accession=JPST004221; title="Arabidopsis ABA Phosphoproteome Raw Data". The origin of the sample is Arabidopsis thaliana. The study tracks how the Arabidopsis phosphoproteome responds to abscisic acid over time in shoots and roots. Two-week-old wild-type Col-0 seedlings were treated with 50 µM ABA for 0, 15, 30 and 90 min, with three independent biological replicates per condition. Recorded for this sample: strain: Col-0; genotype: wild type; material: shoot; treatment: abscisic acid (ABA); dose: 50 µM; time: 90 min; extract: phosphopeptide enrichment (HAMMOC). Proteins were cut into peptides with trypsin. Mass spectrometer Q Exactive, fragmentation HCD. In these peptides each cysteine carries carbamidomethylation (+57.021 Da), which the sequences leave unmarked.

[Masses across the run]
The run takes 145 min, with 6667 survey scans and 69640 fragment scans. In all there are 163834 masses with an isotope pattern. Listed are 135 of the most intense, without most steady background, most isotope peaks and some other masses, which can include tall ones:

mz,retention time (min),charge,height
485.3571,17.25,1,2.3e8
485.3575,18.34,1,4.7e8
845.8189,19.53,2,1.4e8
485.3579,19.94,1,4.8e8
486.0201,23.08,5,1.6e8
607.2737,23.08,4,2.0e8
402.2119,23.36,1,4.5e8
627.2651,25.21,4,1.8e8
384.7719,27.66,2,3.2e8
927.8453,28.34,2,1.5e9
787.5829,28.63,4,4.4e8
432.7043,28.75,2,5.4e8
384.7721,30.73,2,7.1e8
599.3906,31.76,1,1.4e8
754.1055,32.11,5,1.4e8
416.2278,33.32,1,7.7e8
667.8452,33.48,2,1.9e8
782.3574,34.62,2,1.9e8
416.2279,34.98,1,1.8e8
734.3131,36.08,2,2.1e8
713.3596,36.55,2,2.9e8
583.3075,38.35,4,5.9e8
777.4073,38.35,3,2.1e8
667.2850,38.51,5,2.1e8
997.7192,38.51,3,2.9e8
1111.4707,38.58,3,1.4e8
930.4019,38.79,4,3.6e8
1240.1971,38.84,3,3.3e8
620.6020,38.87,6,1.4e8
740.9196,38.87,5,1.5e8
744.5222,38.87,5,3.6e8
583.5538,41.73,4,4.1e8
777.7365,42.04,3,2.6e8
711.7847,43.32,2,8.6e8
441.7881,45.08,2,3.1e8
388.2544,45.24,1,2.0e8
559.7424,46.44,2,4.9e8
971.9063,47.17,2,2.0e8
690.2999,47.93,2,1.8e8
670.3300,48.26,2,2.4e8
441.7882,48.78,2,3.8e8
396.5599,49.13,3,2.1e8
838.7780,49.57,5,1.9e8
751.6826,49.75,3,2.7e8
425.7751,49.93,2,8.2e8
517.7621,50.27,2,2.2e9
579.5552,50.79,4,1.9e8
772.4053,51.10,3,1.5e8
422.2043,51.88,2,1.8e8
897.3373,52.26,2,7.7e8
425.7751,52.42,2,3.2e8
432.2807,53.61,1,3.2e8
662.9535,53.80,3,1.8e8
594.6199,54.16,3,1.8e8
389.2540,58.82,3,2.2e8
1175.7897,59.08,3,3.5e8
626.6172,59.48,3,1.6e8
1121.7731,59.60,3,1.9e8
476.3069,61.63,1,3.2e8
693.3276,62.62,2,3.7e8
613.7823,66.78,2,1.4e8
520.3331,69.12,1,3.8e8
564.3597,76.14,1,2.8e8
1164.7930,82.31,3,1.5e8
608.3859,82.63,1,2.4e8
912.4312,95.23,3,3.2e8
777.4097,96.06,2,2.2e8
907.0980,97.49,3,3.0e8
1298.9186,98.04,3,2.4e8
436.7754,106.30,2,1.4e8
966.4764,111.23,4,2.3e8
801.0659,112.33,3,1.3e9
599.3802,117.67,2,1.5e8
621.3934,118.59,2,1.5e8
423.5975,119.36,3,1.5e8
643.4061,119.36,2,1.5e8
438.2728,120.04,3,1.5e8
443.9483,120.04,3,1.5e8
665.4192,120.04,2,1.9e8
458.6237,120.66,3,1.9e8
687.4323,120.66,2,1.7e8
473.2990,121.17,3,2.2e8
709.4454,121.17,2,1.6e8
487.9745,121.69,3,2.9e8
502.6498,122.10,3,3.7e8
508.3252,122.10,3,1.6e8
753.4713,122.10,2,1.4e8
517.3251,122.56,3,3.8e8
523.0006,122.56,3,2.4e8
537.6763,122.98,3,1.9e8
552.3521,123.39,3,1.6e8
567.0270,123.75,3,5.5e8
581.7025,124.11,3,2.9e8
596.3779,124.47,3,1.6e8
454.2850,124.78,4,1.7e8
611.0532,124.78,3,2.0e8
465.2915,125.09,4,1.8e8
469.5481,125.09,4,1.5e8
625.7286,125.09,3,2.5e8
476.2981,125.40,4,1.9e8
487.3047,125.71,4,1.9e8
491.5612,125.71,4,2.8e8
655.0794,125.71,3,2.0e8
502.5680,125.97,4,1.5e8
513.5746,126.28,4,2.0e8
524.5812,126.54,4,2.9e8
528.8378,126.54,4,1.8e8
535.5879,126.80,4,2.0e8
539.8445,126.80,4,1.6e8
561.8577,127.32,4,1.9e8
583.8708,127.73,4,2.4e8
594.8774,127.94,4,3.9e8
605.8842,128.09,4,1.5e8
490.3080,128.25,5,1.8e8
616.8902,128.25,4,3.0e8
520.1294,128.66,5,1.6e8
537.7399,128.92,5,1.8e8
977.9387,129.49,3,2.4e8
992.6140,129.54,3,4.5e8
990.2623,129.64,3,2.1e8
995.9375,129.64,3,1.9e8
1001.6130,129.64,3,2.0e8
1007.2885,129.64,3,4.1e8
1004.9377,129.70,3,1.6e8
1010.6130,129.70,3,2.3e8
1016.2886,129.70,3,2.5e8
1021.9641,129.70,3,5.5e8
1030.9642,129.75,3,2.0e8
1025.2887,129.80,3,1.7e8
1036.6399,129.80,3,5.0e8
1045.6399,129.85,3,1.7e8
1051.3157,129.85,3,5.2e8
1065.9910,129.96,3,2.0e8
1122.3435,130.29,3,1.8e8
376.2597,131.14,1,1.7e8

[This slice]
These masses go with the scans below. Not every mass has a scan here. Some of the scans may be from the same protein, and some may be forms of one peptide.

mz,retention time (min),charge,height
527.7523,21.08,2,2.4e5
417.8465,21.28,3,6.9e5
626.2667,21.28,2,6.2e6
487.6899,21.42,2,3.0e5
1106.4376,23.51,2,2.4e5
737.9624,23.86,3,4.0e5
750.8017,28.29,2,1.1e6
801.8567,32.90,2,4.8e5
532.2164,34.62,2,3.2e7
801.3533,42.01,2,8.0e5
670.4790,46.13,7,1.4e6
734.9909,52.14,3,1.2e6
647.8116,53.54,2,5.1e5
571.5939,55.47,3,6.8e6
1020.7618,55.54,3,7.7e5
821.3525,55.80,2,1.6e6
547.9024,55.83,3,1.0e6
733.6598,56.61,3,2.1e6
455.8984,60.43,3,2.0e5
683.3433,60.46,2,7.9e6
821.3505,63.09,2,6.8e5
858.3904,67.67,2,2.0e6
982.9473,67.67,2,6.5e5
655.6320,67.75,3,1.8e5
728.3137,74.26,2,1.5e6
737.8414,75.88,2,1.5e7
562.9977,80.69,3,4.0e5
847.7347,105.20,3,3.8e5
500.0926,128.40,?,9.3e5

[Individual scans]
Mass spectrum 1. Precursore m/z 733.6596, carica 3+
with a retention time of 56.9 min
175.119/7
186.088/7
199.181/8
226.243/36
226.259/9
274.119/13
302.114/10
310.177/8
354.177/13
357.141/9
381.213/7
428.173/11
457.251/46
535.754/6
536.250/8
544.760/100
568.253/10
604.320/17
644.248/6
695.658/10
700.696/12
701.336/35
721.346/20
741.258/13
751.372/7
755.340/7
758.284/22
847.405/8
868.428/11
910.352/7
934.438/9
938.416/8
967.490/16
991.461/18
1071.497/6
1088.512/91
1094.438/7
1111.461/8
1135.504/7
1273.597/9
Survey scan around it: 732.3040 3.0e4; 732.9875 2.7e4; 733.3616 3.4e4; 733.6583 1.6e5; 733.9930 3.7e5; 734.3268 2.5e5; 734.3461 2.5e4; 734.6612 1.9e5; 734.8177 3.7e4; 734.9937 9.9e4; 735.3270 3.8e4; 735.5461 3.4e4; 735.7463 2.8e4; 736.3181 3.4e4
Suggested sequence: DWNNNNPAGQPGSDQFPQGR, 99%
Protein: MORF1 (AXX17_At4g23500, A0A178V370)
Annotated peaks: 175.119 -> y1; 457.251 -> y4; 604.320 -> y5; 847.405 -> y7; 934.438 -> y8; 991.461 -> y9; 1088.512 -> y10; 544.760 -> y10^2; 1273.597 -> y12; 721.346 -> y14^2; 302.114 -> b2; 644.248 -> b5; 758.284 -> b6; 1111.461 -> b10; 535.754 -> y10-H2O^2; 536.250 -> y10-NH3^2; 741.258 -> b6-NH3; 1094.438 -> b10-NH3; 274.119 -> a2; 186.088 -> int GQ; 354.177 -> int PAGQ; 357.141 -> int PGSD

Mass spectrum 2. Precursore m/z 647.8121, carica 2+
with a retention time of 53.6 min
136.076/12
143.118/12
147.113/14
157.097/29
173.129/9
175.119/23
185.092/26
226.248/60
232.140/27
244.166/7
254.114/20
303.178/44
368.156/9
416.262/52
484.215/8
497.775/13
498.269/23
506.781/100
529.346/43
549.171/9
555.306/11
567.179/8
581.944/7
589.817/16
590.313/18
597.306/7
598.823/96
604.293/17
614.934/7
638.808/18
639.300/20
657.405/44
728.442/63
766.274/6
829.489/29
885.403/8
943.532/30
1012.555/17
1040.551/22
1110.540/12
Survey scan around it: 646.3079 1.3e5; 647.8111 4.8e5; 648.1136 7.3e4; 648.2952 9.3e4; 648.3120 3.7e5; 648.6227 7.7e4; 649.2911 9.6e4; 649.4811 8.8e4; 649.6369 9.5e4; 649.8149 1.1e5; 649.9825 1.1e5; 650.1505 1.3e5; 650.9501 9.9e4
Suggested sequence: SPS[Phospho]NTAQILAGR, 99%
Protein: Microtubule-associated protein 70-2 (MAP70.2, Q8L7S4)
Annotated peaks: 175.119 -> y1; 232.140 -> y2; 303.178 -> y3; 416.262 -> y4; 529.346 -> y5; 657.405 -> y6; 728.442 -> y7; 829.489 -> y8; 943.532 -> y9; 1110.540 -> y10; 604.293 -> y11^2; 185.092 -> b2; 567.179 -> b5; 766.274 -> b7; 1012.555 -> y10-H3PO4; 506.781 -> y10-H3PO4^2; 555.306 -> y11-H3PO4^2; 254.114 -> b3-H3PO4; 368.156 -> b4-H3PO4; 549.171 -> b5-H2O; 157.097 -> a2; 598.823 -> precursor-H3PO4^2; 638.808 -> precursor-H2O^2; 639.300 -> precursor-NH3^2

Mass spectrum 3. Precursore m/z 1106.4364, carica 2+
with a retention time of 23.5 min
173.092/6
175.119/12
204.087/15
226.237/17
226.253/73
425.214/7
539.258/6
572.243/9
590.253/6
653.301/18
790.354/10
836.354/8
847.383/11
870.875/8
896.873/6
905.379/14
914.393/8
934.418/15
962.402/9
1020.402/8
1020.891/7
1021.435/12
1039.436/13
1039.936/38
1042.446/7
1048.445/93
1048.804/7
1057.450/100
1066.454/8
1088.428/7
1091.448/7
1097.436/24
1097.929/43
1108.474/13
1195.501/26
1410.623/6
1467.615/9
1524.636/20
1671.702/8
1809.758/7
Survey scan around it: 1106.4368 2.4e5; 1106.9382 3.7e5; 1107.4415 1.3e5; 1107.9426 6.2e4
Suggested sequence: TANSS[Phospho]FGGSQSSSSGHNNSYR, 80% or TANS[Phospho]SFGGSQSSSSGHNNSYR, 15%
The fragments leave the site open.
Protein: ADP-ribosylation factor GTPase-activating protein AGD7 (AGD7, O80925)
Annotated peaks (first sequence): 175.119 -> y1; 425.214 -> y3; 539.258 -> y4; 653.301 -> y5; 790.354 -> y6; 847.383 -> y7; 934.418 -> y8; 1021.435 -> y9; 1108.474 -> y10; 1195.501 -> y11; 1410.623 -> y13; 1467.615 -> y14; 1524.636 -> y15; 1671.702 -> y16; 836.354 -> y16^2; 1020.402 -> y19^2; 173.092 -> b2; 1091.448 -> y10-NH3; 870.875 -> y17-H3PO4^2; 914.393 -> y18-H3PO4^2; 590.253 -> b6-H3PO4; 1057.450 -> precursor-H3PO4^2; 1097.436 -> precursor-H2O^2; 1097.929 -> precursor-NH3^2

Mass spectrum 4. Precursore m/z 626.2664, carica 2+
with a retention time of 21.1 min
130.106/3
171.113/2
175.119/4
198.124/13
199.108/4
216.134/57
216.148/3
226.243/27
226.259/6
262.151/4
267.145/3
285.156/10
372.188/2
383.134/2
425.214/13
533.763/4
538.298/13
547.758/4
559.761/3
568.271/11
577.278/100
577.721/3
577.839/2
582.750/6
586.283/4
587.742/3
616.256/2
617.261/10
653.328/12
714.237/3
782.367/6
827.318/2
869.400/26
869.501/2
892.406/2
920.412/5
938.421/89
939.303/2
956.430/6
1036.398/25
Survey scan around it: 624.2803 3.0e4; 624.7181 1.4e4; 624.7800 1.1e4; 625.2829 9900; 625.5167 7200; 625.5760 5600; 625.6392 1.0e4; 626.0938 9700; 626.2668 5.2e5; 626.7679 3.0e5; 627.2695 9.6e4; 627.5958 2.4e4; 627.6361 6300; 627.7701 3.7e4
Suggested sequence: SKS[Phospho]SEDIYSR, 99%
Protein: ADP-ribosylation factor GTPase-activating protein AGD7 (AGD7, O80925)
Annotated peaks: 175.119 -> y1; 262.151 -> y2; 425.214 -> y3; 538.298 -> y4; 653.328 -> y5; 782.367 -> y6; 869.400 -> y7; 1036.398 -> y8; 582.750 -> y9^2; 216.134 -> b2; 383.134 -> b3; 714.237 -> b6; 827.318 -> b7; 938.421 -> y8-H3PO4; 533.763 -> y9-H3PO4^2; 198.124 -> b2-H2O; 199.108 -> b2-NH3; 285.156 -> b3-H3PO4; 372.188 -> b4-H3PO4; 616.256 -> b6-H3PO4; 892.406 -> b8-H3PO4; 577.278 -> precursor-H3PO4^2; 617.261 -> precursor-H2O^2

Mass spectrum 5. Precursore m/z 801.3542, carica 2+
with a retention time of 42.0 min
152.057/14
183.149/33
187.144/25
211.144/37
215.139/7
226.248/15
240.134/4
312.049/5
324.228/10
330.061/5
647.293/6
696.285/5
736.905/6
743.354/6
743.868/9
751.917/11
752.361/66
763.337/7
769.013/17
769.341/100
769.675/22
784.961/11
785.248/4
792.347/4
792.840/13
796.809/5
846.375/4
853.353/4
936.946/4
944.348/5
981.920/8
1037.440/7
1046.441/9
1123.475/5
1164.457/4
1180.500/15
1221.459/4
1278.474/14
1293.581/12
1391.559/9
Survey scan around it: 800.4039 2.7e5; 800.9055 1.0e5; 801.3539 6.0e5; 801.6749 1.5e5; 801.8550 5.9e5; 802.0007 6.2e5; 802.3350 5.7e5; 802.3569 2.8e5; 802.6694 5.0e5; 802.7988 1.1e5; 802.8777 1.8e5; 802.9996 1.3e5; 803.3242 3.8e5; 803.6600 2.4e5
Suggested sequence: PLLGGGYSNNNNSS[Phospho]K, 55% or PLLGGGYSNNNNS[Phospho]SK, 20% or PLLGGGYS[Phospho]NNNNSSK, 10%
The fragments leave the site open.
Protein: Serine/threonine-protein kinase 54 (CBC1, Q9SSA4)
Annotated peaks (first sequence): 944.348 -> y8; 1221.459 -> y11; 1278.474 -> y12; 1391.559 -> y13; 696.285 -> y13^2; 211.144 -> b2; 324.228 -> b3; 846.375 -> y8-H3PO4; 1123.475 -> y11-H3PO4; 1180.500 -> y12-H3PO4; 1293.581 -> y13-H3PO4; 647.293 -> y13-H3PO4^2; 183.149 -> a2; 752.361 -> precursor-H3PO4^2; 792.347 -> precursor-H2O^2; 792.840 -> precursor-NH3^2

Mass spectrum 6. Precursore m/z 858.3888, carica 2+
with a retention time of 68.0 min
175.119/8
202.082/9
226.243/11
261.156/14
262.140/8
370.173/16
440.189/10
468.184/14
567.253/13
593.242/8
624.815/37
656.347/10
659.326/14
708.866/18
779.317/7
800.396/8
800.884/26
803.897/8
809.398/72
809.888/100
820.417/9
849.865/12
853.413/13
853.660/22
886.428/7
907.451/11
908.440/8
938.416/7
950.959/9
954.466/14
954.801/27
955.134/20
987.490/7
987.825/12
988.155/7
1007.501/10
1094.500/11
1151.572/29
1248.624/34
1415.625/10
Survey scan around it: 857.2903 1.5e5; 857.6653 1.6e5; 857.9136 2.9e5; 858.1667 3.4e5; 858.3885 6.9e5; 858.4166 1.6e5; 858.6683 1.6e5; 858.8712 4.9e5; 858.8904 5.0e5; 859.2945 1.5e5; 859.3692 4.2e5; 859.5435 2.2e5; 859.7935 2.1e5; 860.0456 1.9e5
Suggested sequence: NSVS[Phospho]PPFSNSASSLGGK, 90%
Protein: Protein SOSEKI 3 (SOK3, Q8GYT8)
Annotated peaks: 261.156 -> y3; 820.417 -> y9; 907.451 -> y10; 1151.572 -> y12; 1248.624 -> y13; 624.815 -> y13^2; 1415.625 -> y14; 202.082 -> b2; 659.326 -> y14-H3PO4^2; 708.866 -> y15-H3PO4^2; 370.173 -> b4-H3PO4; 809.398 -> precursor-H3PO4^2
Probable co-eluting peptide: SENHVFADAIGHHIQNVVVHEGEHDSHGSIR/4 at m/z 857.66, with 175.119 -> y1; 468.184 -> b4; 567.253 -> b5; 656.347 -> y6; 908.440 -> y8; 1094.500 -> y10

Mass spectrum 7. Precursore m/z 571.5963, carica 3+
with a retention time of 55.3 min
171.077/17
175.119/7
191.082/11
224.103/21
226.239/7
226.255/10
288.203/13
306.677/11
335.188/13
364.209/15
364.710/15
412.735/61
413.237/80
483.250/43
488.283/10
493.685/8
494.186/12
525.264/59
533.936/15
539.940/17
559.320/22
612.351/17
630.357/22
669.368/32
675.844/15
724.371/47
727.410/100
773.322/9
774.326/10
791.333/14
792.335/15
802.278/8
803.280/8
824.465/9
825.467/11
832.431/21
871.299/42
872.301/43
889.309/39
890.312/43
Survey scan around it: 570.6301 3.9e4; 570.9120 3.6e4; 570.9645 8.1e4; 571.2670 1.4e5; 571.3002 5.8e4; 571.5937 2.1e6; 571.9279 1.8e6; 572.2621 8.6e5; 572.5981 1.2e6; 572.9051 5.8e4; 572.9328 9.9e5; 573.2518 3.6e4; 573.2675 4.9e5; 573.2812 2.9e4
Suggested sequence: TRS[Phospho]FDDSPPAAAELR, 75% or T[Phospho]RSFDDSPPAAAELR, 20%
The fragments leave the site open.
Protein: FAM63A-like protein (DUF544) (At4g11860, Q8LE63)
Annotated peaks (first sequence): 175.119 -> y1; 288.203 -> y2; 488.283 -> y4; 559.320 -> y5; 630.357 -> y6; 727.410 -> y7; 364.209 -> y7^2; 824.465 -> y8; 412.735 -> y8^2; 802.278 -> b6; 889.309 -> b7; 493.685 -> b8^2; 612.351 -> y6-H2O; 306.677 -> y6-H2O^2; 791.333 -> b7-H3PO4; 871.299 -> b7-H2O; 872.301 -> b7-H2O M+1; 890.312 -> b7 M+1

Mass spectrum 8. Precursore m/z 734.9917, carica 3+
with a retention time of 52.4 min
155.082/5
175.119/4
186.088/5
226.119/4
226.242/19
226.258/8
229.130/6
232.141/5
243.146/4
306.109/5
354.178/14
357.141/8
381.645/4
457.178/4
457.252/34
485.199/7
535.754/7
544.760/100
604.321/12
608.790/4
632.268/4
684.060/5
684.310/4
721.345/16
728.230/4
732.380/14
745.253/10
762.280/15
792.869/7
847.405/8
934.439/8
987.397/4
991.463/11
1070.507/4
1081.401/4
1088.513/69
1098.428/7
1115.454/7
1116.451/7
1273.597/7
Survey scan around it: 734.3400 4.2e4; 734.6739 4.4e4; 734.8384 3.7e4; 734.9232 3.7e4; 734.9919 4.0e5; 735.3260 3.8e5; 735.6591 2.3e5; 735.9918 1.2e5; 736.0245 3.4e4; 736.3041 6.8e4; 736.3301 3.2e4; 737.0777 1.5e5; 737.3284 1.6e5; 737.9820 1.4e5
Against scan 1, this peptide measures about 4.00 Da heavier. The peaks in common include that scan's y5, y7, y8, y9, y10, y10^2, y12 and y14^2. Moved by the same mass: that scan's b2 to 306.109, b6 to 762.280, b10 to 1115.454.
Suggested sequence: DW[Trp->Kynurenin]NNNNPAGQPGSDQFPQGR, 85%
Protein: MORF1 (AXX17_At4g23500, A0A178V370)
Annotated peaks: 175.119 -> y1; 232.141 -> y2; 457.252 -> y4; 229.130 -> y4^2; 604.321 -> y5; 732.380 -> y6; 847.405 -> y7; 934.439 -> y8; 991.463 -> y9; 1088.513 -> y10; 544.760 -> y10^2; 608.790 -> y11^2; 1273.597 -> y12; 721.345 -> y14^2; 306.109 -> b2; 762.280 -> b6; 987.397 -> b9; 1115.454 -> b10; 1070.507 -> y10-H2O; 535.754 -> y10-H2O^2; 745.253 -> b6-NH3; 1098.428 -> b10-NH3; 155.082 -> int PG; 186.088 -> int GQ; 226.119 -> int QP; 354.178 -> int PAGQ; 357.141 -> int PGSD; 457.178 -> int NNNN; 485.199 -> int PGSDQ; 632.268 -> int PGSDQF; 1116.451 -> b10 M+1

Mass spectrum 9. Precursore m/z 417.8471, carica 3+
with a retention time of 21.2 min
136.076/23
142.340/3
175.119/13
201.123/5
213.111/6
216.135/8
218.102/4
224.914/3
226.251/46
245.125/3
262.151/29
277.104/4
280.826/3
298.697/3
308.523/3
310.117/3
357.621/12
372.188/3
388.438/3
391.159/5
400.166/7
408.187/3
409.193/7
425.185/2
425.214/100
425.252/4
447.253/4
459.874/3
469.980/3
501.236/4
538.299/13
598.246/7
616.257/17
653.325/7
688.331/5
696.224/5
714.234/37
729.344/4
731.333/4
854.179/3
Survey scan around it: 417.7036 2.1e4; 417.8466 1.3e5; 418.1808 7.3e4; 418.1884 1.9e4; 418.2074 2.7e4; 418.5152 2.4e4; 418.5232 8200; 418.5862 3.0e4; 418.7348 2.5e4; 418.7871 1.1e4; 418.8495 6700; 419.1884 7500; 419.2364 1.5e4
Same neutral mass as scan 4, in a different charge state and at about the same time. Shared peaks include that scan's b2, b6, y1, y2, y3, y4 and y5.
Suggested sequence: SKS[Phospho]SEDIYSR, 55% or SKSS[Phospho]EDIYSR, 45%
The fragments leave the site open.
Protein: ADP-ribosylation factor GTPase-activating protein AGD7 (AGD7, O80925)
Annotated peaks (first sequence): 175.119 -> y1; 262.151 -> y2; 425.214 -> y3; 213.111 -> y3^2; 538.299 -> y4; 653.325 -> y5; 216.135 -> b2; 714.234 -> b6; 357.621 -> b6^2; 245.125 -> y2-NH3; 408.187 -> y3-NH3; 372.188 -> b4-H3PO4; 616.257 -> b6-H3PO4; 696.224 -> b6-H2O; 729.344 -> b7-H3PO4; 136.076 -> Y immonium

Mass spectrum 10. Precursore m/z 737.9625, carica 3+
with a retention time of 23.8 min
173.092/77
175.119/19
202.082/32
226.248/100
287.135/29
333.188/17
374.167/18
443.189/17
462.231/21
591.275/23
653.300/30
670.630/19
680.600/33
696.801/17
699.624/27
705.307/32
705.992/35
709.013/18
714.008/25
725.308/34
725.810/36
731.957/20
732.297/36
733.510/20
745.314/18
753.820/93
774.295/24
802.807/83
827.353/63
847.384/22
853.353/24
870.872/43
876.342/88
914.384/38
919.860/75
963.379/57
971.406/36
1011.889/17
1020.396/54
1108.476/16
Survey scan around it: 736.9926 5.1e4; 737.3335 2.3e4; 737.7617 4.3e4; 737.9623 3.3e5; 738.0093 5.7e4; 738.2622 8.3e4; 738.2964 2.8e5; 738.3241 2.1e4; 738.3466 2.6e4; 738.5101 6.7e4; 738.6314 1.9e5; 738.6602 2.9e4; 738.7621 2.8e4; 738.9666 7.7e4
Suggested sequence: TANSSFGGSQS[Phospho]SSSGHNNSYR, 50% or TANSSFGGS[Phospho]QSSSSGHNNSYR, 40%
The fragments leave the site open.
Protein: ADP-ribosylation factor GTPase-activating protein AGD7 (AGD7, O80925)
Annotated peaks (first sequence): 175.119 -> y1; 653.300 -> y5; 847.384 -> y7; 1108.476 -> y10; 774.295 -> y14^2; 802.807 -> y15^2; 876.342 -> y16^2; 919.860 -> y17^2; 963.379 -> y18^2; 1020.396 -> y19^2; 680.600 -> y19^3; 173.092 -> b2; 287.135 -> b3; 374.167 -> b4; 696.801 -> y13-H3PO4^2; 725.308 -> y14-H3PO4^2; 753.820 -> y15-H3PO4^2; 827.353 -> y16-H3PO4^2; 870.872 -> y17-H3PO4^2; 914.384 -> y18-H3PO4^2; 971.406 -> y19-H3PO4^2; 1011.889 -> y19-NH3^2; 443.189 -> b5-H2O; 705.307 -> precursor-H3PO4^3; 731.957 -> precursor-H2O^3; 202.082 -> int NS; 725.810 -> y14-H3PO4^2 M+1; 732.297 -> precursor-H2O^3 M+1

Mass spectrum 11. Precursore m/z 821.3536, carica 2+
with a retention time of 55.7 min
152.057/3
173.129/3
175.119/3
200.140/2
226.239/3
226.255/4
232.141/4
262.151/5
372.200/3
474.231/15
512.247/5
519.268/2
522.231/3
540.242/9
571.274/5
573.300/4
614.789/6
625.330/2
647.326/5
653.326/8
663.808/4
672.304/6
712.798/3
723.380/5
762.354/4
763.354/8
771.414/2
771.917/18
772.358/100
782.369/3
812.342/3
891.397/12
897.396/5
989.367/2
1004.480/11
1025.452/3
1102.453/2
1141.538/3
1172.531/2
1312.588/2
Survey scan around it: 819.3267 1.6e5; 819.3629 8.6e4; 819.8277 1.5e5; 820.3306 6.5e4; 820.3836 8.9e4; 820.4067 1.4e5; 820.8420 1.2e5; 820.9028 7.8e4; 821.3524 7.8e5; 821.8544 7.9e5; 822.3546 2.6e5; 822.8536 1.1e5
Suggested sequence: SLDSHIEDQFAS[Phospho]GR, 99%
Protein: Small ribosomal subunit protein eS8z (RPS8A, Q93VG5)
Annotated peaks: 175.119 -> y1; 232.141 -> y2; 989.367 -> y8; 1102.453 -> y9; 540.242 -> b5; 653.326 -> b6; 782.369 -> b7; 897.396 -> b8; 1025.452 -> b9; 1172.531 -> b10; 372.200 -> y4-H3PO4; 519.268 -> y5-H3PO4; 647.326 -> y6-H3PO4; 762.354 -> y7-H3PO4; 891.397 -> y8-H3PO4; 1004.480 -> y9-H3PO4; 1141.538 -> y10-H3PO4; 571.274 -> y10-H3PO4^2; 614.789 -> y11-H3PO4^2; 672.304 -> y12-H3PO4^2; 522.231 -> b5-H2O; 1312.588 -> b12-H3PO4; 173.129 -> a2; 512.247 -> a5; 625.330 -> a6; 772.358 -> precursor-H3PO4^2; 812.342 -> precursor-H2O^2

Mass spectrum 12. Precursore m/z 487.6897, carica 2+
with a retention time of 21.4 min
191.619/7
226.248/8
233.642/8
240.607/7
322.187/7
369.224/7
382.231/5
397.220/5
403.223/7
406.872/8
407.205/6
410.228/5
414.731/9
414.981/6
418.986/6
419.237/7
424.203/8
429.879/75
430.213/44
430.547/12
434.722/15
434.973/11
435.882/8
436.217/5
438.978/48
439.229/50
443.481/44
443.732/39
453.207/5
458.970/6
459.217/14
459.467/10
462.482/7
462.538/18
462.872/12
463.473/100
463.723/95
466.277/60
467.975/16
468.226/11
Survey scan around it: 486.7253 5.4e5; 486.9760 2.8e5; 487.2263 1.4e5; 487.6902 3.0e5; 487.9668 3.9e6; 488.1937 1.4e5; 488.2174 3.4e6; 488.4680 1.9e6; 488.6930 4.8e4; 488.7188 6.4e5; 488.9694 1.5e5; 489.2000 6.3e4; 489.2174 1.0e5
Suggested sequence: NQS[Phospho]AGDFR, 60%
Protein: ADP-ribosylation factor GTPase-activating protein AGD7 (AGD7, O80925), if the peptide is right
Annotated peaks: 322.187 -> y2

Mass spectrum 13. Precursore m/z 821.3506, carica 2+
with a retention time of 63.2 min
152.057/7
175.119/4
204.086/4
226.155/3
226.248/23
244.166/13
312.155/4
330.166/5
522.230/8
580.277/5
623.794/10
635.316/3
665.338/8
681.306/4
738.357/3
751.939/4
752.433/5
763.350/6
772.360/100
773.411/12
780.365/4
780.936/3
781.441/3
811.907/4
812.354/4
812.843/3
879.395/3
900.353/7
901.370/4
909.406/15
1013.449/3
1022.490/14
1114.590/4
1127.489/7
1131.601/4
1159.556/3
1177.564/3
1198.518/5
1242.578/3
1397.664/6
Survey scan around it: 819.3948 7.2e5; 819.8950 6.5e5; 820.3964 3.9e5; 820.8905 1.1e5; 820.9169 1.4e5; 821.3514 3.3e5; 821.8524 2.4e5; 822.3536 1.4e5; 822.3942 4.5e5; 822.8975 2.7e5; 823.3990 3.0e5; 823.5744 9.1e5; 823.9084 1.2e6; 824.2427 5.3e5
Suggested sequence: S[Phospho]LDSHIEDQFASGR, 99%
Protein: Small ribosomal subunit protein eS8z (RPS8A, Q93VG5)
Annotated peaks: 175.119 -> y1; 665.338 -> y6; 780.365 -> y7; 909.406 -> y8; 1022.490 -> y9; 1159.556 -> y10; 580.277 -> y10^2; 623.794 -> y11^2; 681.306 -> y12^2; 522.230 -> b5-H3PO4; 635.316 -> b6-H3PO4; 772.360 -> precursor-H3PO4^2; 812.843 -> precursor-NH3^2

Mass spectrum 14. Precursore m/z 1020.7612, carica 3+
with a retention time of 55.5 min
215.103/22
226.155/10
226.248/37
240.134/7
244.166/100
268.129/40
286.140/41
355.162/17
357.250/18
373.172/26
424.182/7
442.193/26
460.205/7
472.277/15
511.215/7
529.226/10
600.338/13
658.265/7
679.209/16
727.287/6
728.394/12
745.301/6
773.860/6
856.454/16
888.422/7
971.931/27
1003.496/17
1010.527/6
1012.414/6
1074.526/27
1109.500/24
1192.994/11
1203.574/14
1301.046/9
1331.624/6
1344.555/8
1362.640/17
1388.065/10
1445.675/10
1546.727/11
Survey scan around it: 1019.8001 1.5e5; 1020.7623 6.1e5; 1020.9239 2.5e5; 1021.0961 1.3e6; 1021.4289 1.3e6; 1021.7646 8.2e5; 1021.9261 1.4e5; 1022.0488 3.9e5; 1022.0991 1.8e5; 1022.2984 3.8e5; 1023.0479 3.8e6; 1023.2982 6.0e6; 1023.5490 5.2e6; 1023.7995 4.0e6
Suggested sequence: [Acetyl]-ATASSSES[Phospho]PSEETQTNQEAM[Oxidation]QQQDLPK, 90% or [Acetyl]-ATASSS[Phospho]ESPSEETQTNQEAM[Oxidation]QQQDLPK, 5%
The fragments leave the site open.
Protein: FAM63A-like protein (DUF544) (At4g11860, Q8LE63)
Annotated peaks (first sequence): 244.166 -> y2; 357.250 -> y3; 472.277 -> y4; 600.338 -> y5; 728.394 -> y6; 856.454 -> y7; 1003.496 -> y8; 1074.526 -> y9; 1203.574 -> y10; 1331.624 -> y11; 1445.675 -> y12; 1546.727 -> y13; 773.860 -> y13^2; 888.422 -> y15^2; 1109.500 -> y19^2; 1192.994 -> y20^2; 1301.046 -> y22^2; 1344.555 -> y23^2; 1388.065 -> y24^2; 215.103 -> b2; 286.140 -> b3; 373.172 -> b4; 460.205 -> b5; 226.155 -> y2-H2O; 1010.527 -> y9-CH4SO; 268.129 -> b3-H2O; 355.162 -> b4-H2O; 442.193 -> b5-H2O; 529.226 -> b6-H2O; 658.265 -> b7-H2O; 745.301 -> b8-H3PO4

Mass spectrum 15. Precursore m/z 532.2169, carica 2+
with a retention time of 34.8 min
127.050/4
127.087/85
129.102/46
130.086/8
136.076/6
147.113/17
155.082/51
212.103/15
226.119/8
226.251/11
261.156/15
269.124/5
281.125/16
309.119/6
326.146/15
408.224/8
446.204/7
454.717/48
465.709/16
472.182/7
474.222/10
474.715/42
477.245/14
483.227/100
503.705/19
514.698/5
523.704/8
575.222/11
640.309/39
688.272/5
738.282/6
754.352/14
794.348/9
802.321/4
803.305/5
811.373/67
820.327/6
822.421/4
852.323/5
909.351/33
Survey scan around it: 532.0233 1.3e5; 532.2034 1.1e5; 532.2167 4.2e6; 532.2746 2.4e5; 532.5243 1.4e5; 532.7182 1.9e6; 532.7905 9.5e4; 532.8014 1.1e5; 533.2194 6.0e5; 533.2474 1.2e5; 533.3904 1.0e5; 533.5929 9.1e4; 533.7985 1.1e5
Suggested sequence: GPGNYS[Phospho]FNK, 99%
Protein: Microtubule-associated protein 70-2 (MAP70.2, Q8L7S4) (or a close relative)
Annotated peaks: 147.113 -> y1; 261.156 -> y2; 408.224 -> y3; 575.222 -> y4; 738.282 -> y5; 852.323 -> y6; 909.351 -> y7; 503.705 -> y8^2; 155.082 -> b2; 212.103 -> b3; 326.146 -> b4; 129.102 -> y1-H2O; 130.086 -> y1-NH3; 477.245 -> y4-H3PO4; 640.309 -> y5-H3PO4; 754.352 -> y6-H3PO4; 811.373 -> y7-H3PO4; 454.717 -> y8-H3PO4^2; 309.119 -> b4-NH3; 472.182 -> b5-NH3; 127.087 -> a2; 483.227 -> precursor-H3PO4^2; 523.704 -> precursor-NH3^2; 269.124 -> int PGN; 136.076 -> Y immonium

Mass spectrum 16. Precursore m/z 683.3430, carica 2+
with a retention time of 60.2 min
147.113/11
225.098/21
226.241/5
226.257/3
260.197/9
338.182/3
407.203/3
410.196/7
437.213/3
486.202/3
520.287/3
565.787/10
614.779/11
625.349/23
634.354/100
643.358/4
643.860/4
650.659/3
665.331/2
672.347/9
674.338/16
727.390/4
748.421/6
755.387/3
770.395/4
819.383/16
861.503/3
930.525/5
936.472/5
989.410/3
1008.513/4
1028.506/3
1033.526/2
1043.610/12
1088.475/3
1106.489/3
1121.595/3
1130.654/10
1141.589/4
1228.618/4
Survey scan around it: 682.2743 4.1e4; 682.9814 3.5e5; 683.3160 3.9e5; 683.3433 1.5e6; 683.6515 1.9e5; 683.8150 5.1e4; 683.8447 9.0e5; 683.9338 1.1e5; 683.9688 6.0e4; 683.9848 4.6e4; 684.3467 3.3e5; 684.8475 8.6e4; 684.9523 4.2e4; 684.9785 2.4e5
Suggested sequence: HSLS[Phospho]INSTSVLK, 99%
Protein: Microtubule-associated protein 70-2 (MAP70.2, Q8L7S4)
Annotated peaks: 147.113 -> y1; 260.197 -> y2; 748.421 -> y7; 861.503 -> y8; 1028.506 -> y9; 1141.589 -> y10; 1228.618 -> y11; 225.098 -> b2; 338.182 -> b3; 1106.489 -> b10; 930.525 -> y9-H3PO4; 1043.610 -> y10-H3PO4; 407.203 -> b4-H3PO4; 520.287 -> b5-H3PO4; 989.410 -> b9-H2O; 1008.513 -> b10-H3PO4; 1088.475 -> b10-H2O; 1121.595 -> b11-H3PO4; 634.354 -> precursor-H3PO4^2; 674.338 -> precursor-H2O^2

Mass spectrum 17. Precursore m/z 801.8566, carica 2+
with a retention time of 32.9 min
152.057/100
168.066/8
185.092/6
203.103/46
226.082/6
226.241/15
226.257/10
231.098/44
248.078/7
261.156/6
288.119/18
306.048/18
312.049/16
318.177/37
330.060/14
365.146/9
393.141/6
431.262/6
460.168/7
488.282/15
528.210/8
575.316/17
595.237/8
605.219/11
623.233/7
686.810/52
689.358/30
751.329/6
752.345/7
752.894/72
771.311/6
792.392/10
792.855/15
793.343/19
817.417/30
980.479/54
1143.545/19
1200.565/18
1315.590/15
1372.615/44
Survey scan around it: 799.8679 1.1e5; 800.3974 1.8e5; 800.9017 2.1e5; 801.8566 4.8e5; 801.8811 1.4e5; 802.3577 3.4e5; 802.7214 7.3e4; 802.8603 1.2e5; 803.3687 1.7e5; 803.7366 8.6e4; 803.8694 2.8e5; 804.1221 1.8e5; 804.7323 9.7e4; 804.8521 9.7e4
Suggested sequence: TEGN[Deamidated]GYYQNSGIGNK, 99%
Protein: ADP-ribosylation factor GTPase-activating protein AGD7 (AGD7, O80925)
Annotated peaks: 261.156 -> y2; 318.177 -> y3; 431.262 -> y4; 488.282 -> y5; 575.316 -> y6; 689.358 -> y7; 817.417 -> y8; 980.479 -> y9; 1143.545 -> y10; 1200.565 -> y11; 1315.590 -> y12; 1372.615 -> y13; 686.810 -> y13^2; 751.329 -> y14^2; 231.098 -> b2; 288.119 -> b3; 460.168 -> b5; 623.233 -> b6; 605.219 -> b6-H2O; 203.103 -> a2; 595.237 -> a6; 792.855 -> precursor-H2O^2; 793.343 -> precursor-NH3^2; 393.141 -> int GN[Deamidated]GY

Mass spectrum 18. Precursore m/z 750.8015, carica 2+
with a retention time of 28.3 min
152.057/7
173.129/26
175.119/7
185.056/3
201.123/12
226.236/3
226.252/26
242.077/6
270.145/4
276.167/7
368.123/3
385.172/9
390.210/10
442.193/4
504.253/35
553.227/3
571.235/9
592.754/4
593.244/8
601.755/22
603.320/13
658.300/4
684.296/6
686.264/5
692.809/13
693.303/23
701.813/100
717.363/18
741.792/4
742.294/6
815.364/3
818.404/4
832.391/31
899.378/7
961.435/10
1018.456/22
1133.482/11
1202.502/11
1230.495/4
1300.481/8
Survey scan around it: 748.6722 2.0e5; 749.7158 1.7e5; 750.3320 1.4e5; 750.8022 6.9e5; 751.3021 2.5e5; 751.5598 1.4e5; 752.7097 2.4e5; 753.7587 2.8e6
Suggested sequence: SLS[Phospho]DGEDNVNNTR, 99%
Protein: Serine/threonine-protein kinase 54 (CBC1, Q9SSA4)
Annotated peaks: 175.119 -> y1; 276.167 -> y2; 390.210 -> y3; 504.253 -> y4; 603.320 -> y5; 717.363 -> y6; 832.391 -> y7; 961.435 -> y8; 1018.456 -> y9; 1133.482 -> y10; 1300.481 -> y11; 201.123 -> b2; 368.123 -> b3; 815.364 -> y7-NH3; 1202.502 -> y11-H3PO4; 601.755 -> y11-H3PO4^2; 658.300 -> y12-H3PO4^2; 270.145 -> b3-H3PO4; 385.172 -> b4-H3PO4; 442.193 -> b5-H3PO4; 571.235 -> b6-H3PO4; 686.264 -> b7-H3PO4; 899.378 -> b9-H3PO4; 173.129 -> a2; 701.813 -> precursor-H3PO4^2; 741.792 -> precursor-H2O^2; 742.294 -> precursor-NH3^2

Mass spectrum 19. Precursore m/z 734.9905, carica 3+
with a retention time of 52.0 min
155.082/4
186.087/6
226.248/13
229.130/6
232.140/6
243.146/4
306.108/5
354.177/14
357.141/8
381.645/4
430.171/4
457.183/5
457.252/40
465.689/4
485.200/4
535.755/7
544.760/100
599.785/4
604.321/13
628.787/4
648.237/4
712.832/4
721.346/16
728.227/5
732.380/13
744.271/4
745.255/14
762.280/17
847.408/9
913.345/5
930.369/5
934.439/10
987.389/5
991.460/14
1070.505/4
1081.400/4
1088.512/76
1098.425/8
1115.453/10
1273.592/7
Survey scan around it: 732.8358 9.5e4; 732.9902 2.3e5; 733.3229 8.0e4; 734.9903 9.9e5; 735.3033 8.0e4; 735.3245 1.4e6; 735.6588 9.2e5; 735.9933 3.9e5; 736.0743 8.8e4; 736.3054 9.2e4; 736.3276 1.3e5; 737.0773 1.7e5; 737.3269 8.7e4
The same precursor as scan 8 and at about the same time. Shared peaks include scan 8's y6, y7, y8, y9, y10, y10^2, y12 and y14^2.
Suggested sequence: DW[Trp->Kynurenin]NNNNPAGQPGSDQFPQGR, 90%
Protein: MORF1 (AXX17_At4g23500, A0A178V370)
Annotated peaks: 232.140 -> y2; 457.252 -> y4; 229.130 -> y4^2; 604.321 -> y5; 732.380 -> y6; 847.408 -> y7; 934.439 -> y8; 991.460 -> y9; 1088.512 -> y10; 544.760 -> y10^2; 1273.592 -> y12; 721.346 -> y14^2; 306.108 -> b2; 648.237 -> b5; 762.280 -> b6; 930.369 -> b8; 987.389 -> b9; 1115.453 -> b10; 1070.505 -> y10-H2O; 535.755 -> y10-H2O^2; 599.785 -> y11-H2O^2; 628.787 -> y12-NH3^2; 712.832 -> y14-NH3^2; 744.271 -> b6-H2O; 745.255 -> b6-NH3; 913.345 -> b8-NH3; 1098.425 -> b10-NH3; 155.082 -> int PG; 186.087 -> int GQ; 354.177 -> int PAGQ; 357.141 -> int PGSD; 485.200 -> int PGSDQ

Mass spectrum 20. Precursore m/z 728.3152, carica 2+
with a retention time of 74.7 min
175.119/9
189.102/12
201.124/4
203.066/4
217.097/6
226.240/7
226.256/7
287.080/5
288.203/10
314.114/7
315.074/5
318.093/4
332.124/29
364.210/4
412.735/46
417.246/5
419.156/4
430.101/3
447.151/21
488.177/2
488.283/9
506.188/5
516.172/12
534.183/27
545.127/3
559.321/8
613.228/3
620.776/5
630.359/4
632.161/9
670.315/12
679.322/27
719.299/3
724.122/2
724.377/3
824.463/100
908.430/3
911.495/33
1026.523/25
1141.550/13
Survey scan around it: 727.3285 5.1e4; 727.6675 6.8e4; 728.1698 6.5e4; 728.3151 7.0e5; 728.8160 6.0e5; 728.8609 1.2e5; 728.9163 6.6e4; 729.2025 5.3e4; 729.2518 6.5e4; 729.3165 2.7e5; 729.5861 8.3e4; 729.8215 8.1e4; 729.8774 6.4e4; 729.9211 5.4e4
Suggested sequence: S[Phospho]FDDSPPAAAELR, 99%
Protein: FAM63A-like protein (DUF544) (At4g11860, Q8LE63)
Annotated peaks: 175.119 -> y1; 288.203 -> y2; 417.246 -> y3; 488.283 -> y4; 559.321 -> y5; 630.359 -> y6; 364.210 -> y7^2; 824.463 -> y8; 412.735 -> y8^2; 911.495 -> y9; 1026.523 -> y10; 1141.550 -> y11; 315.074 -> b2; 430.101 -> b3; 545.127 -> b4; 632.161 -> b5; 217.097 -> b2-H3PO4; 332.124 -> b3-H3PO4; 447.151 -> b4-H3PO4; 534.183 -> b5-H3PO4; 287.080 -> a2; 679.322 -> precursor-H3PO4^2; 203.066 -> int DS; 318.093 -> int DDS

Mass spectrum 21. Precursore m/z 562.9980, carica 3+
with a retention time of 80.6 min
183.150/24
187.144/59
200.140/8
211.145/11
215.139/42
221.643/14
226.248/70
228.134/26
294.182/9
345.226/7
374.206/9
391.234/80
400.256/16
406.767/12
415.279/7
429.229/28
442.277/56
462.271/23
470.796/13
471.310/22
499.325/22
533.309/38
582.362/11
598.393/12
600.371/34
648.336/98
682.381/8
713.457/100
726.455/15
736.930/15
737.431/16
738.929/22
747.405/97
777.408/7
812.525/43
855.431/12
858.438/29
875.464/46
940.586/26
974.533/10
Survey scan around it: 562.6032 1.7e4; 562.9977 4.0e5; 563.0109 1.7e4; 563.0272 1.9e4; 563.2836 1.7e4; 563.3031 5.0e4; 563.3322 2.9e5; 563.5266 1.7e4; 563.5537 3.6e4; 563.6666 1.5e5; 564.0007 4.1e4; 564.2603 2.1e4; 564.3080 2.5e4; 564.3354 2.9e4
Suggested sequence: TLVKSAIVQVDAAPFK, 99%
Protein: Small ribosomal subunit protein eS8z (RPS8A, Q93VG5) (or a close relative)
Annotated peaks: 294.182 -> y2; 391.234 -> y3; 462.271 -> y4; 533.309 -> y5; 648.336 -> y6; 747.405 -> y7; 374.206 -> y7^2; 875.464 -> y8; 974.533 -> y9; 736.930 -> y14^2; 215.139 -> b2; 600.371 -> b6; 713.457 -> b7; 812.525 -> b8; 406.767 -> b8^2; 940.586 -> b9; 470.796 -> b9^2; 858.438 -> y8-NH3; 429.229 -> y8-H2O^2; 582.362 -> b6-H2O; 187.144 -> a2; 200.140 -> int VQ-CO; 228.134 -> int VQ; 400.256 -> int KSAI; 737.431 -> y14^2 M+1

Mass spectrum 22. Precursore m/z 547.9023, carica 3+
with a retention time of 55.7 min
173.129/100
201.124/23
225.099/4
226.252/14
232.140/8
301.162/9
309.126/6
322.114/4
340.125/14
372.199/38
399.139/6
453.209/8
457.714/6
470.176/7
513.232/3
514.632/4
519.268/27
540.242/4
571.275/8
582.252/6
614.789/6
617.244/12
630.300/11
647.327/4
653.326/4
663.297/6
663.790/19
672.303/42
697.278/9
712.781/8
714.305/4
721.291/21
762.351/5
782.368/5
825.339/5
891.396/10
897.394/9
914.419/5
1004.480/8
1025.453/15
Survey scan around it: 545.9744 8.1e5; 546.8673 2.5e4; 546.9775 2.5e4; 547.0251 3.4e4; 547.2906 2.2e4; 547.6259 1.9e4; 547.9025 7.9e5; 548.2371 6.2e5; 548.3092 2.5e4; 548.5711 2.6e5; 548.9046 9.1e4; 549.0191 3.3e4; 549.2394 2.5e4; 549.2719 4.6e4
Same neutral mass as scan 11, in a different charge state and at about the same time. The peaks in common include scan 11's b5, b6, b7, b8, b9 and y2.
Suggested sequence: SLDSHIEDQFAS[Phospho]GR, 99%
Protein: Small ribosomal subunit protein eS8z (RPS8A, Q93VG5)
Annotated peaks: 232.140 -> y2; 399.139 -> y3; 470.176 -> y4; 617.244 -> y5; 309.126 -> y5^2; 721.291 -> y12^2; 201.124 -> b2; 540.242 -> b5; 653.326 -> b6; 782.368 -> b7; 897.394 -> b8; 1025.453 -> b9; 513.232 -> b9^2; 301.162 -> y3-H3PO4; 372.199 -> y4-H3PO4; 519.268 -> y5-H3PO4; 647.327 -> y6-H3PO4; 762.351 -> y7-H3PO4; 891.396 -> y8-H3PO4; 1004.480 -> y9-H3PO4; 571.275 -> y10-H3PO4^2; 614.789 -> y11-H3PO4^2; 672.303 -> y12-H3PO4^2; 712.781 -> y12-NH3^2; 173.129 -> a2; 225.099 -> int SH; 322.114 -> int DSH-H2O; 340.125 -> int DSH; 453.209 -> int LDSH

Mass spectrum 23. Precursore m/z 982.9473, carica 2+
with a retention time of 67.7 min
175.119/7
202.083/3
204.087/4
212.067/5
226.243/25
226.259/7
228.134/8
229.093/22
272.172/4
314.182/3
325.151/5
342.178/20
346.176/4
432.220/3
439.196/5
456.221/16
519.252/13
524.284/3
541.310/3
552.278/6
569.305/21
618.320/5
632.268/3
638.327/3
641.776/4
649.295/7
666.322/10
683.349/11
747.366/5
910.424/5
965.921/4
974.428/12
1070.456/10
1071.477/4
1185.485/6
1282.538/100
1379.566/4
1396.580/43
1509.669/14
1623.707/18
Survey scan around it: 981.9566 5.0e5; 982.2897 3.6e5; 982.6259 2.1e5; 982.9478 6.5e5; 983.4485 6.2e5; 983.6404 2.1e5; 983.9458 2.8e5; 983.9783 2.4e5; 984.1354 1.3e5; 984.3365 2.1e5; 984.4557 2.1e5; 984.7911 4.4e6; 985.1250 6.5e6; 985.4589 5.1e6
Suggested sequence: NNLNLNPDCYEVSQER, 99%
Protein: FAM63A-like protein (DUF544) (At4g11860, Q8LE63)
Annotated peaks: 175.119 -> y1; 432.220 -> y3; 519.252 -> y4; 618.320 -> y5; 747.366 -> y6; 910.424 -> y7; 1070.456 -> y8; 1185.485 -> y9; 1282.538 -> y10; 641.776 -> y10^2; 1396.580 -> y11; 1509.669 -> y12; 1623.707 -> y13; 229.093 -> b2; 342.178 -> b3; 456.221 -> b4; 569.305 -> b5; 683.349 -> b6; 1379.566 -> y11-NH3; 212.067 -> b2-NH3; 325.151 -> b3-NH3; 439.196 -> b4-NH3; 552.278 -> b5-NH3; 666.322 -> b6-NH3; 314.182 -> a3; 541.310 -> a5; 974.428 -> precursor-NH3^2; 228.134 -> int NL

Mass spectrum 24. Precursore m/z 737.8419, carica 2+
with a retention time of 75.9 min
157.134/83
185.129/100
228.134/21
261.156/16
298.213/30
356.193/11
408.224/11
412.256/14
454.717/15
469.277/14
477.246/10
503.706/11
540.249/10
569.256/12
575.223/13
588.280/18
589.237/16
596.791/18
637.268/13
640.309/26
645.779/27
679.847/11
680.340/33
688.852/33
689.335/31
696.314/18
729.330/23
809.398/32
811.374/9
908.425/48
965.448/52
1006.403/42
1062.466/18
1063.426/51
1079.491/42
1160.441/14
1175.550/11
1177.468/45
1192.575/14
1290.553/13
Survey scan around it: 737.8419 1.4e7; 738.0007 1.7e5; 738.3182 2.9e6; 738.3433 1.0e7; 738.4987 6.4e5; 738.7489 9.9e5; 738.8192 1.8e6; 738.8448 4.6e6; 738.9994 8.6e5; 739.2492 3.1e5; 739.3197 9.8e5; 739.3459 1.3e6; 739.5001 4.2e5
Against scan 15, the neutral mass is about 411.25 Da heavier. Shared peaks include that scan's y2, y3, y4 and y8^2.
Suggested sequence: ALLNGPGNYS[Phospho]FNK, 99%
Protein: Microtubule-associated protein 70-2 (MAP70.2, Q8L7S4)
Annotated peaks: 261.156 -> y2; 408.224 -> y3; 575.223 -> y4; 1006.403 -> y8; 503.706 -> y8^2; 1063.426 -> y9; 1177.468 -> y10; 589.237 -> y10^2; 1290.553 -> y11; 645.779 -> y11^2; 185.129 -> b2; 298.213 -> b3; 412.256 -> b4; 469.277 -> b5; 477.246 -> y4-H3PO4; 640.309 -> y5-H3PO4; 811.374 -> y7-H3PO4; 908.425 -> y8-H3PO4; 454.717 -> y8-H3PO4^2; 965.448 -> y9-H3PO4; 1079.491 -> y10-H3PO4; 1160.441 -> y10-NH3; 540.249 -> y10-H3PO4^2; 1192.575 -> y11-H3PO4; 596.791 -> y11-H3PO4^2; 637.268 -> y11-NH3^2; 157.134 -> a2; 688.852 -> precursor-H3PO4^2; 729.330 -> precursor-NH3^2; 228.134 -> int LN

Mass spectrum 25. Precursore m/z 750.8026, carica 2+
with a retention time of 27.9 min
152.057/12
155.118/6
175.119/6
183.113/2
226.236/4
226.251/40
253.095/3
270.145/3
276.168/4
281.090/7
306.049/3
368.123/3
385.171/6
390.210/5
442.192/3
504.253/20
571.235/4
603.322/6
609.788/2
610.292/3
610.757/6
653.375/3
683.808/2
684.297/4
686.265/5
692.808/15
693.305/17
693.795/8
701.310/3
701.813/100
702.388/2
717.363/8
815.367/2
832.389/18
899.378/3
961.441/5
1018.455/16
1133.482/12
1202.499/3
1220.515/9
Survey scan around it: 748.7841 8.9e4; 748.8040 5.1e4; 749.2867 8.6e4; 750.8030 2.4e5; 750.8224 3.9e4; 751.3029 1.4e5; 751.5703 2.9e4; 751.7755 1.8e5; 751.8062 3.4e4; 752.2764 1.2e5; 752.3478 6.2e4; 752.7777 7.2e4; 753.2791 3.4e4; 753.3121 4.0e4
Same precursor as scan 18 and at about the same time. A modification may sit on another residue here, which would move the fragments between the two sites. Shared peaks include scan 18's y3, y4, y5, y6, y7, y8, y9 and y10.
Suggested sequence: S[Phospho]LSDGEDNVNNTR, 99%
Protein: Serine/threonine-protein kinase 54 (CBC1, Q9SSA4)
Annotated peaks: 175.119 -> y1; 276.168 -> y2; 390.210 -> y3; 504.253 -> y4; 603.322 -> y5; 717.363 -> y6; 832.389 -> y7; 961.441 -> y8; 1018.455 -> y9; 1133.482 -> y10; 1220.515 -> y11; 610.757 -> y11^2; 281.090 -> b2; 368.123 -> b3; 815.367 -> y7-NH3; 1202.499 -> y11-H2O; 183.113 -> b2-H3PO4; 270.145 -> b3-H3PO4; 385.171 -> b4-H3PO4; 442.192 -> b5-H3PO4; 571.235 -> b6-H3PO4; 686.265 -> b7-H3PO4; 899.378 -> b9-H3PO4; 253.095 -> a2; 701.813 -> precursor-H3PO4^2

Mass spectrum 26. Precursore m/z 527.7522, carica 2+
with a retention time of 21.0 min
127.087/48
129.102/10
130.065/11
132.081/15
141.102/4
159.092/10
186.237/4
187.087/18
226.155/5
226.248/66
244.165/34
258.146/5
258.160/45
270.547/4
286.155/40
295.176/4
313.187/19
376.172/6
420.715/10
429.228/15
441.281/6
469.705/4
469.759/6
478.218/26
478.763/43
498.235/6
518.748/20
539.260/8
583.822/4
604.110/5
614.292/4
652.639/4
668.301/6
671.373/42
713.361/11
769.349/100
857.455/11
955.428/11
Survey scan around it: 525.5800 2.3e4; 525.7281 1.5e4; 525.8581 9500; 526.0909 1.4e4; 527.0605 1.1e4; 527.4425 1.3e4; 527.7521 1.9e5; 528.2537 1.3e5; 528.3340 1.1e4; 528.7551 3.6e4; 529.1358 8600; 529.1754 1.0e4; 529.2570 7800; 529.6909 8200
Suggested sequence: VWTEKS[Phospho]PK, 99%
Protein: Protein SOSEKI 3 (SOK3, Q8GYT8)
Annotated peaks: 244.165 -> y2; 539.260 -> y4; 668.301 -> y5; 769.349 -> y6; 955.428 -> y7; 478.218 -> y7^2; 286.155 -> b2; 129.102 -> y1-H2O; 226.155 -> y2-H2O; 313.187 -> y3-H3PO4; 441.281 -> y4-H3PO4; 671.373 -> y6-H3PO4; 376.172 -> y6-H2O^2; 857.455 -> y7-H3PO4; 429.228 -> y7-H3PO4^2; 469.705 -> y7-NH3^2; 498.235 -> b4-H2O; 713.361 -> b6-H3PO4; 258.160 -> a2; 478.763 -> precursor-H3PO4^2; 518.748 -> precursor-H2O^2; 258.146 -> int EK; 159.092 -> W immonium

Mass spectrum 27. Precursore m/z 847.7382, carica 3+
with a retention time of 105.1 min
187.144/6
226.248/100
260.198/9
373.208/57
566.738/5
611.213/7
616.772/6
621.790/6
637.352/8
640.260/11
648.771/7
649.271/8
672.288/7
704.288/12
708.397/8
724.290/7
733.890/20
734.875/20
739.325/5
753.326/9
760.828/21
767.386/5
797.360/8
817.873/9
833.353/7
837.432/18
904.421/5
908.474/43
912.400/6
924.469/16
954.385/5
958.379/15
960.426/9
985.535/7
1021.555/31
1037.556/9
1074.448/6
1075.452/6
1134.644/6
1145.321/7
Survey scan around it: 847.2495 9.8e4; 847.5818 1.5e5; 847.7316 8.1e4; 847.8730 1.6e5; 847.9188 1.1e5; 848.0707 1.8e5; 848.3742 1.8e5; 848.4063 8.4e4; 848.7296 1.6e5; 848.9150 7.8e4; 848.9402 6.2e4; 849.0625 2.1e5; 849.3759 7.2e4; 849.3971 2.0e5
Suggested sequence: M[Oxidation]VHNGIEYGDM[Oxidation]QLIAEAYDVLK, 98%
Protein: 6-phosphogluconate dehydrogenase, decarboxylating 2 (PGD2, Q9FWA3)
Annotated peaks: 260.198 -> y2; 637.352 -> y5; 708.397 -> y6; 837.432 -> y7; 908.474 -> y8; 1021.555 -> y9; 1134.644 -> y10; 797.360 -> b7; 960.426 -> b8; 566.738 -> b10^2; 640.260 -> b11^2; 704.288 -> b12^2; 760.828 -> b13^2

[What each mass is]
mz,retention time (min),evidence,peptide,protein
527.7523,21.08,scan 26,VWTEKS[Phospho]PK,SOK3
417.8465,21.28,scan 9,SKS[Phospho]SEDIYSR (site uncertain),AGD7
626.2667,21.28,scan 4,SKS[Phospho]SEDIYSR,AGD7
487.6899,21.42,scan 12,NQS[Phospho]AGDFR (uncertain),"AGD7, if the peptide is right"
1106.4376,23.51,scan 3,TANSS[Phospho]FGGSQSSSSGHNNSYR (site uncertain),AGD7
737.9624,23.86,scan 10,TANSSFGGSQS[Phospho]SSSGHNNSYR (site uncertain),AGD7
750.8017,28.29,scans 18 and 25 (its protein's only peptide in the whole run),SLS[Phospho]DGEDNVNNTR,CBC1 (rests on one peptide)
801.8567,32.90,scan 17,TEGN[Deamidated]GYYQNSGIGNK,AGD7
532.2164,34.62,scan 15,GPGNYS[Phospho]FNK,MAP70.2 (or a close relative)
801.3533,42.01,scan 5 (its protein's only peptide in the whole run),PLLGGGYSNNNNSS[Phospho]K (site uncertain),CBC1 (rests on one peptide)
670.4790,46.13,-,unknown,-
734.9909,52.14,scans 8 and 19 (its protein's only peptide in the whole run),DW[Trp->Kynurenin]NNNNPAGQPGSDQFPQGR,MORF1 (A0A178V370) (rests on one peptide)
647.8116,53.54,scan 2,SPS[Phospho]NTAQILAGR,MAP70.2
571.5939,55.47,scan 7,TRS[Phospho]FDDSPPAAAELR (site uncertain),FAM63A-like protein (DUF544) (Q8LE63)
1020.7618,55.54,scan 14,[Acetyl]-ATASSSES[Phospho]PSEETQTNQEAM[Oxidation]QQQDLPK (site uncertain),FAM63A-like protein (DUF544) (Q8LE63)
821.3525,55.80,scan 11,SLDSHIEDQFAS[Phospho]GR,RPS8A
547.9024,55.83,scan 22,SLDSHIEDQFAS[Phospho]GR,RPS8A
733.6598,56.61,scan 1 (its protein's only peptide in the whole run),DWNNNNPAGQPGSDQFPQGR,MORF1 (A0A178V370) (rests on one peptide)
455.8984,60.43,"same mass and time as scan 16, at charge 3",HSLS[Phospho]INSTSVLK,MAP70.2
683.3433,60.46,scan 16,HSLS[Phospho]INSTSVLK,MAP70.2
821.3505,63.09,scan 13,S[Phospho]LDSHIEDQFASGR,RPS8A
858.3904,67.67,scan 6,NSVS[Phospho]PPFSNSASSLGGK,SOK3
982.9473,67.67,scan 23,NNLNLNPDCYEVSQER,FAM63A-like protein (DUF544) (Q8LE63)
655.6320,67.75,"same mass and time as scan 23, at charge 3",NNLNLNPDCYEVSQER,FAM63A-like protein (DUF544) (Q8LE63)
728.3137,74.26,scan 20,S[Phospho]FDDSPPAAAELR,FAM63A-like protein (DUF544) (Q8LE63)
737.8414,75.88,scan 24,ALLNGPGNYS[Phospho]FNK,MAP70.2
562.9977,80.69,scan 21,TLVKSAIVQVDAAPFK,RPS8A (or a close relative)
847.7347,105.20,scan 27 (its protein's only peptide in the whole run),M[Oxidation]VHNGIEYGDM[Oxidation]QLIAEAYDVLK,PGD2 (rests on one peptide)
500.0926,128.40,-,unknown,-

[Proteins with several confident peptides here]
- Scans 2, 15, 16 and 24: 4 peptides of Microtubule-associated protein 70-2 (MAP70.2, Q8L7S4). These scans cover residues 445-456, 477-489 and 610-621 of its 634 residues. 1 of the peptides could also come from a close relative.
- Scans 3, 4, 9, 10 and 17: 3 peptides of ADP-ribosylation factor GTPase-activating protein AGD7 (AGD7, O80925). These scans cover residues 189-198 and 348-383 of its 456 residues. Scan 12 may belong here too.
- Scans 5, 18 and 25: 2 peptides of Serine/threonine-protein kinase 54 (CBC1, Q9SSA4). These scans cover residues 43-55 and 71-85 of its 411 residues.
- Scans 6 and 26: 2 peptides of Protein SOSEKI 3 (SOK3, Q8GYT8). These scans cover residues 19-26 and 280-296 of its 540 residues.
- Scans 7, 14, 20 and 23: 4 peptides of FAM63A-like protein (DUF544) (At4g11860, Q8LE63). These scans cover residues 2-28, 74-89 and 232-246 of its 682 residues.
- Scans 11, 13, 21 and 22: 2 peptides of Small ribosomal subunit protein eS8z (RPS8A, Q93VG5). These scans cover residues 96-111 and 168-181 of its 222 residues. 1 of the peptides could also come from a close relative.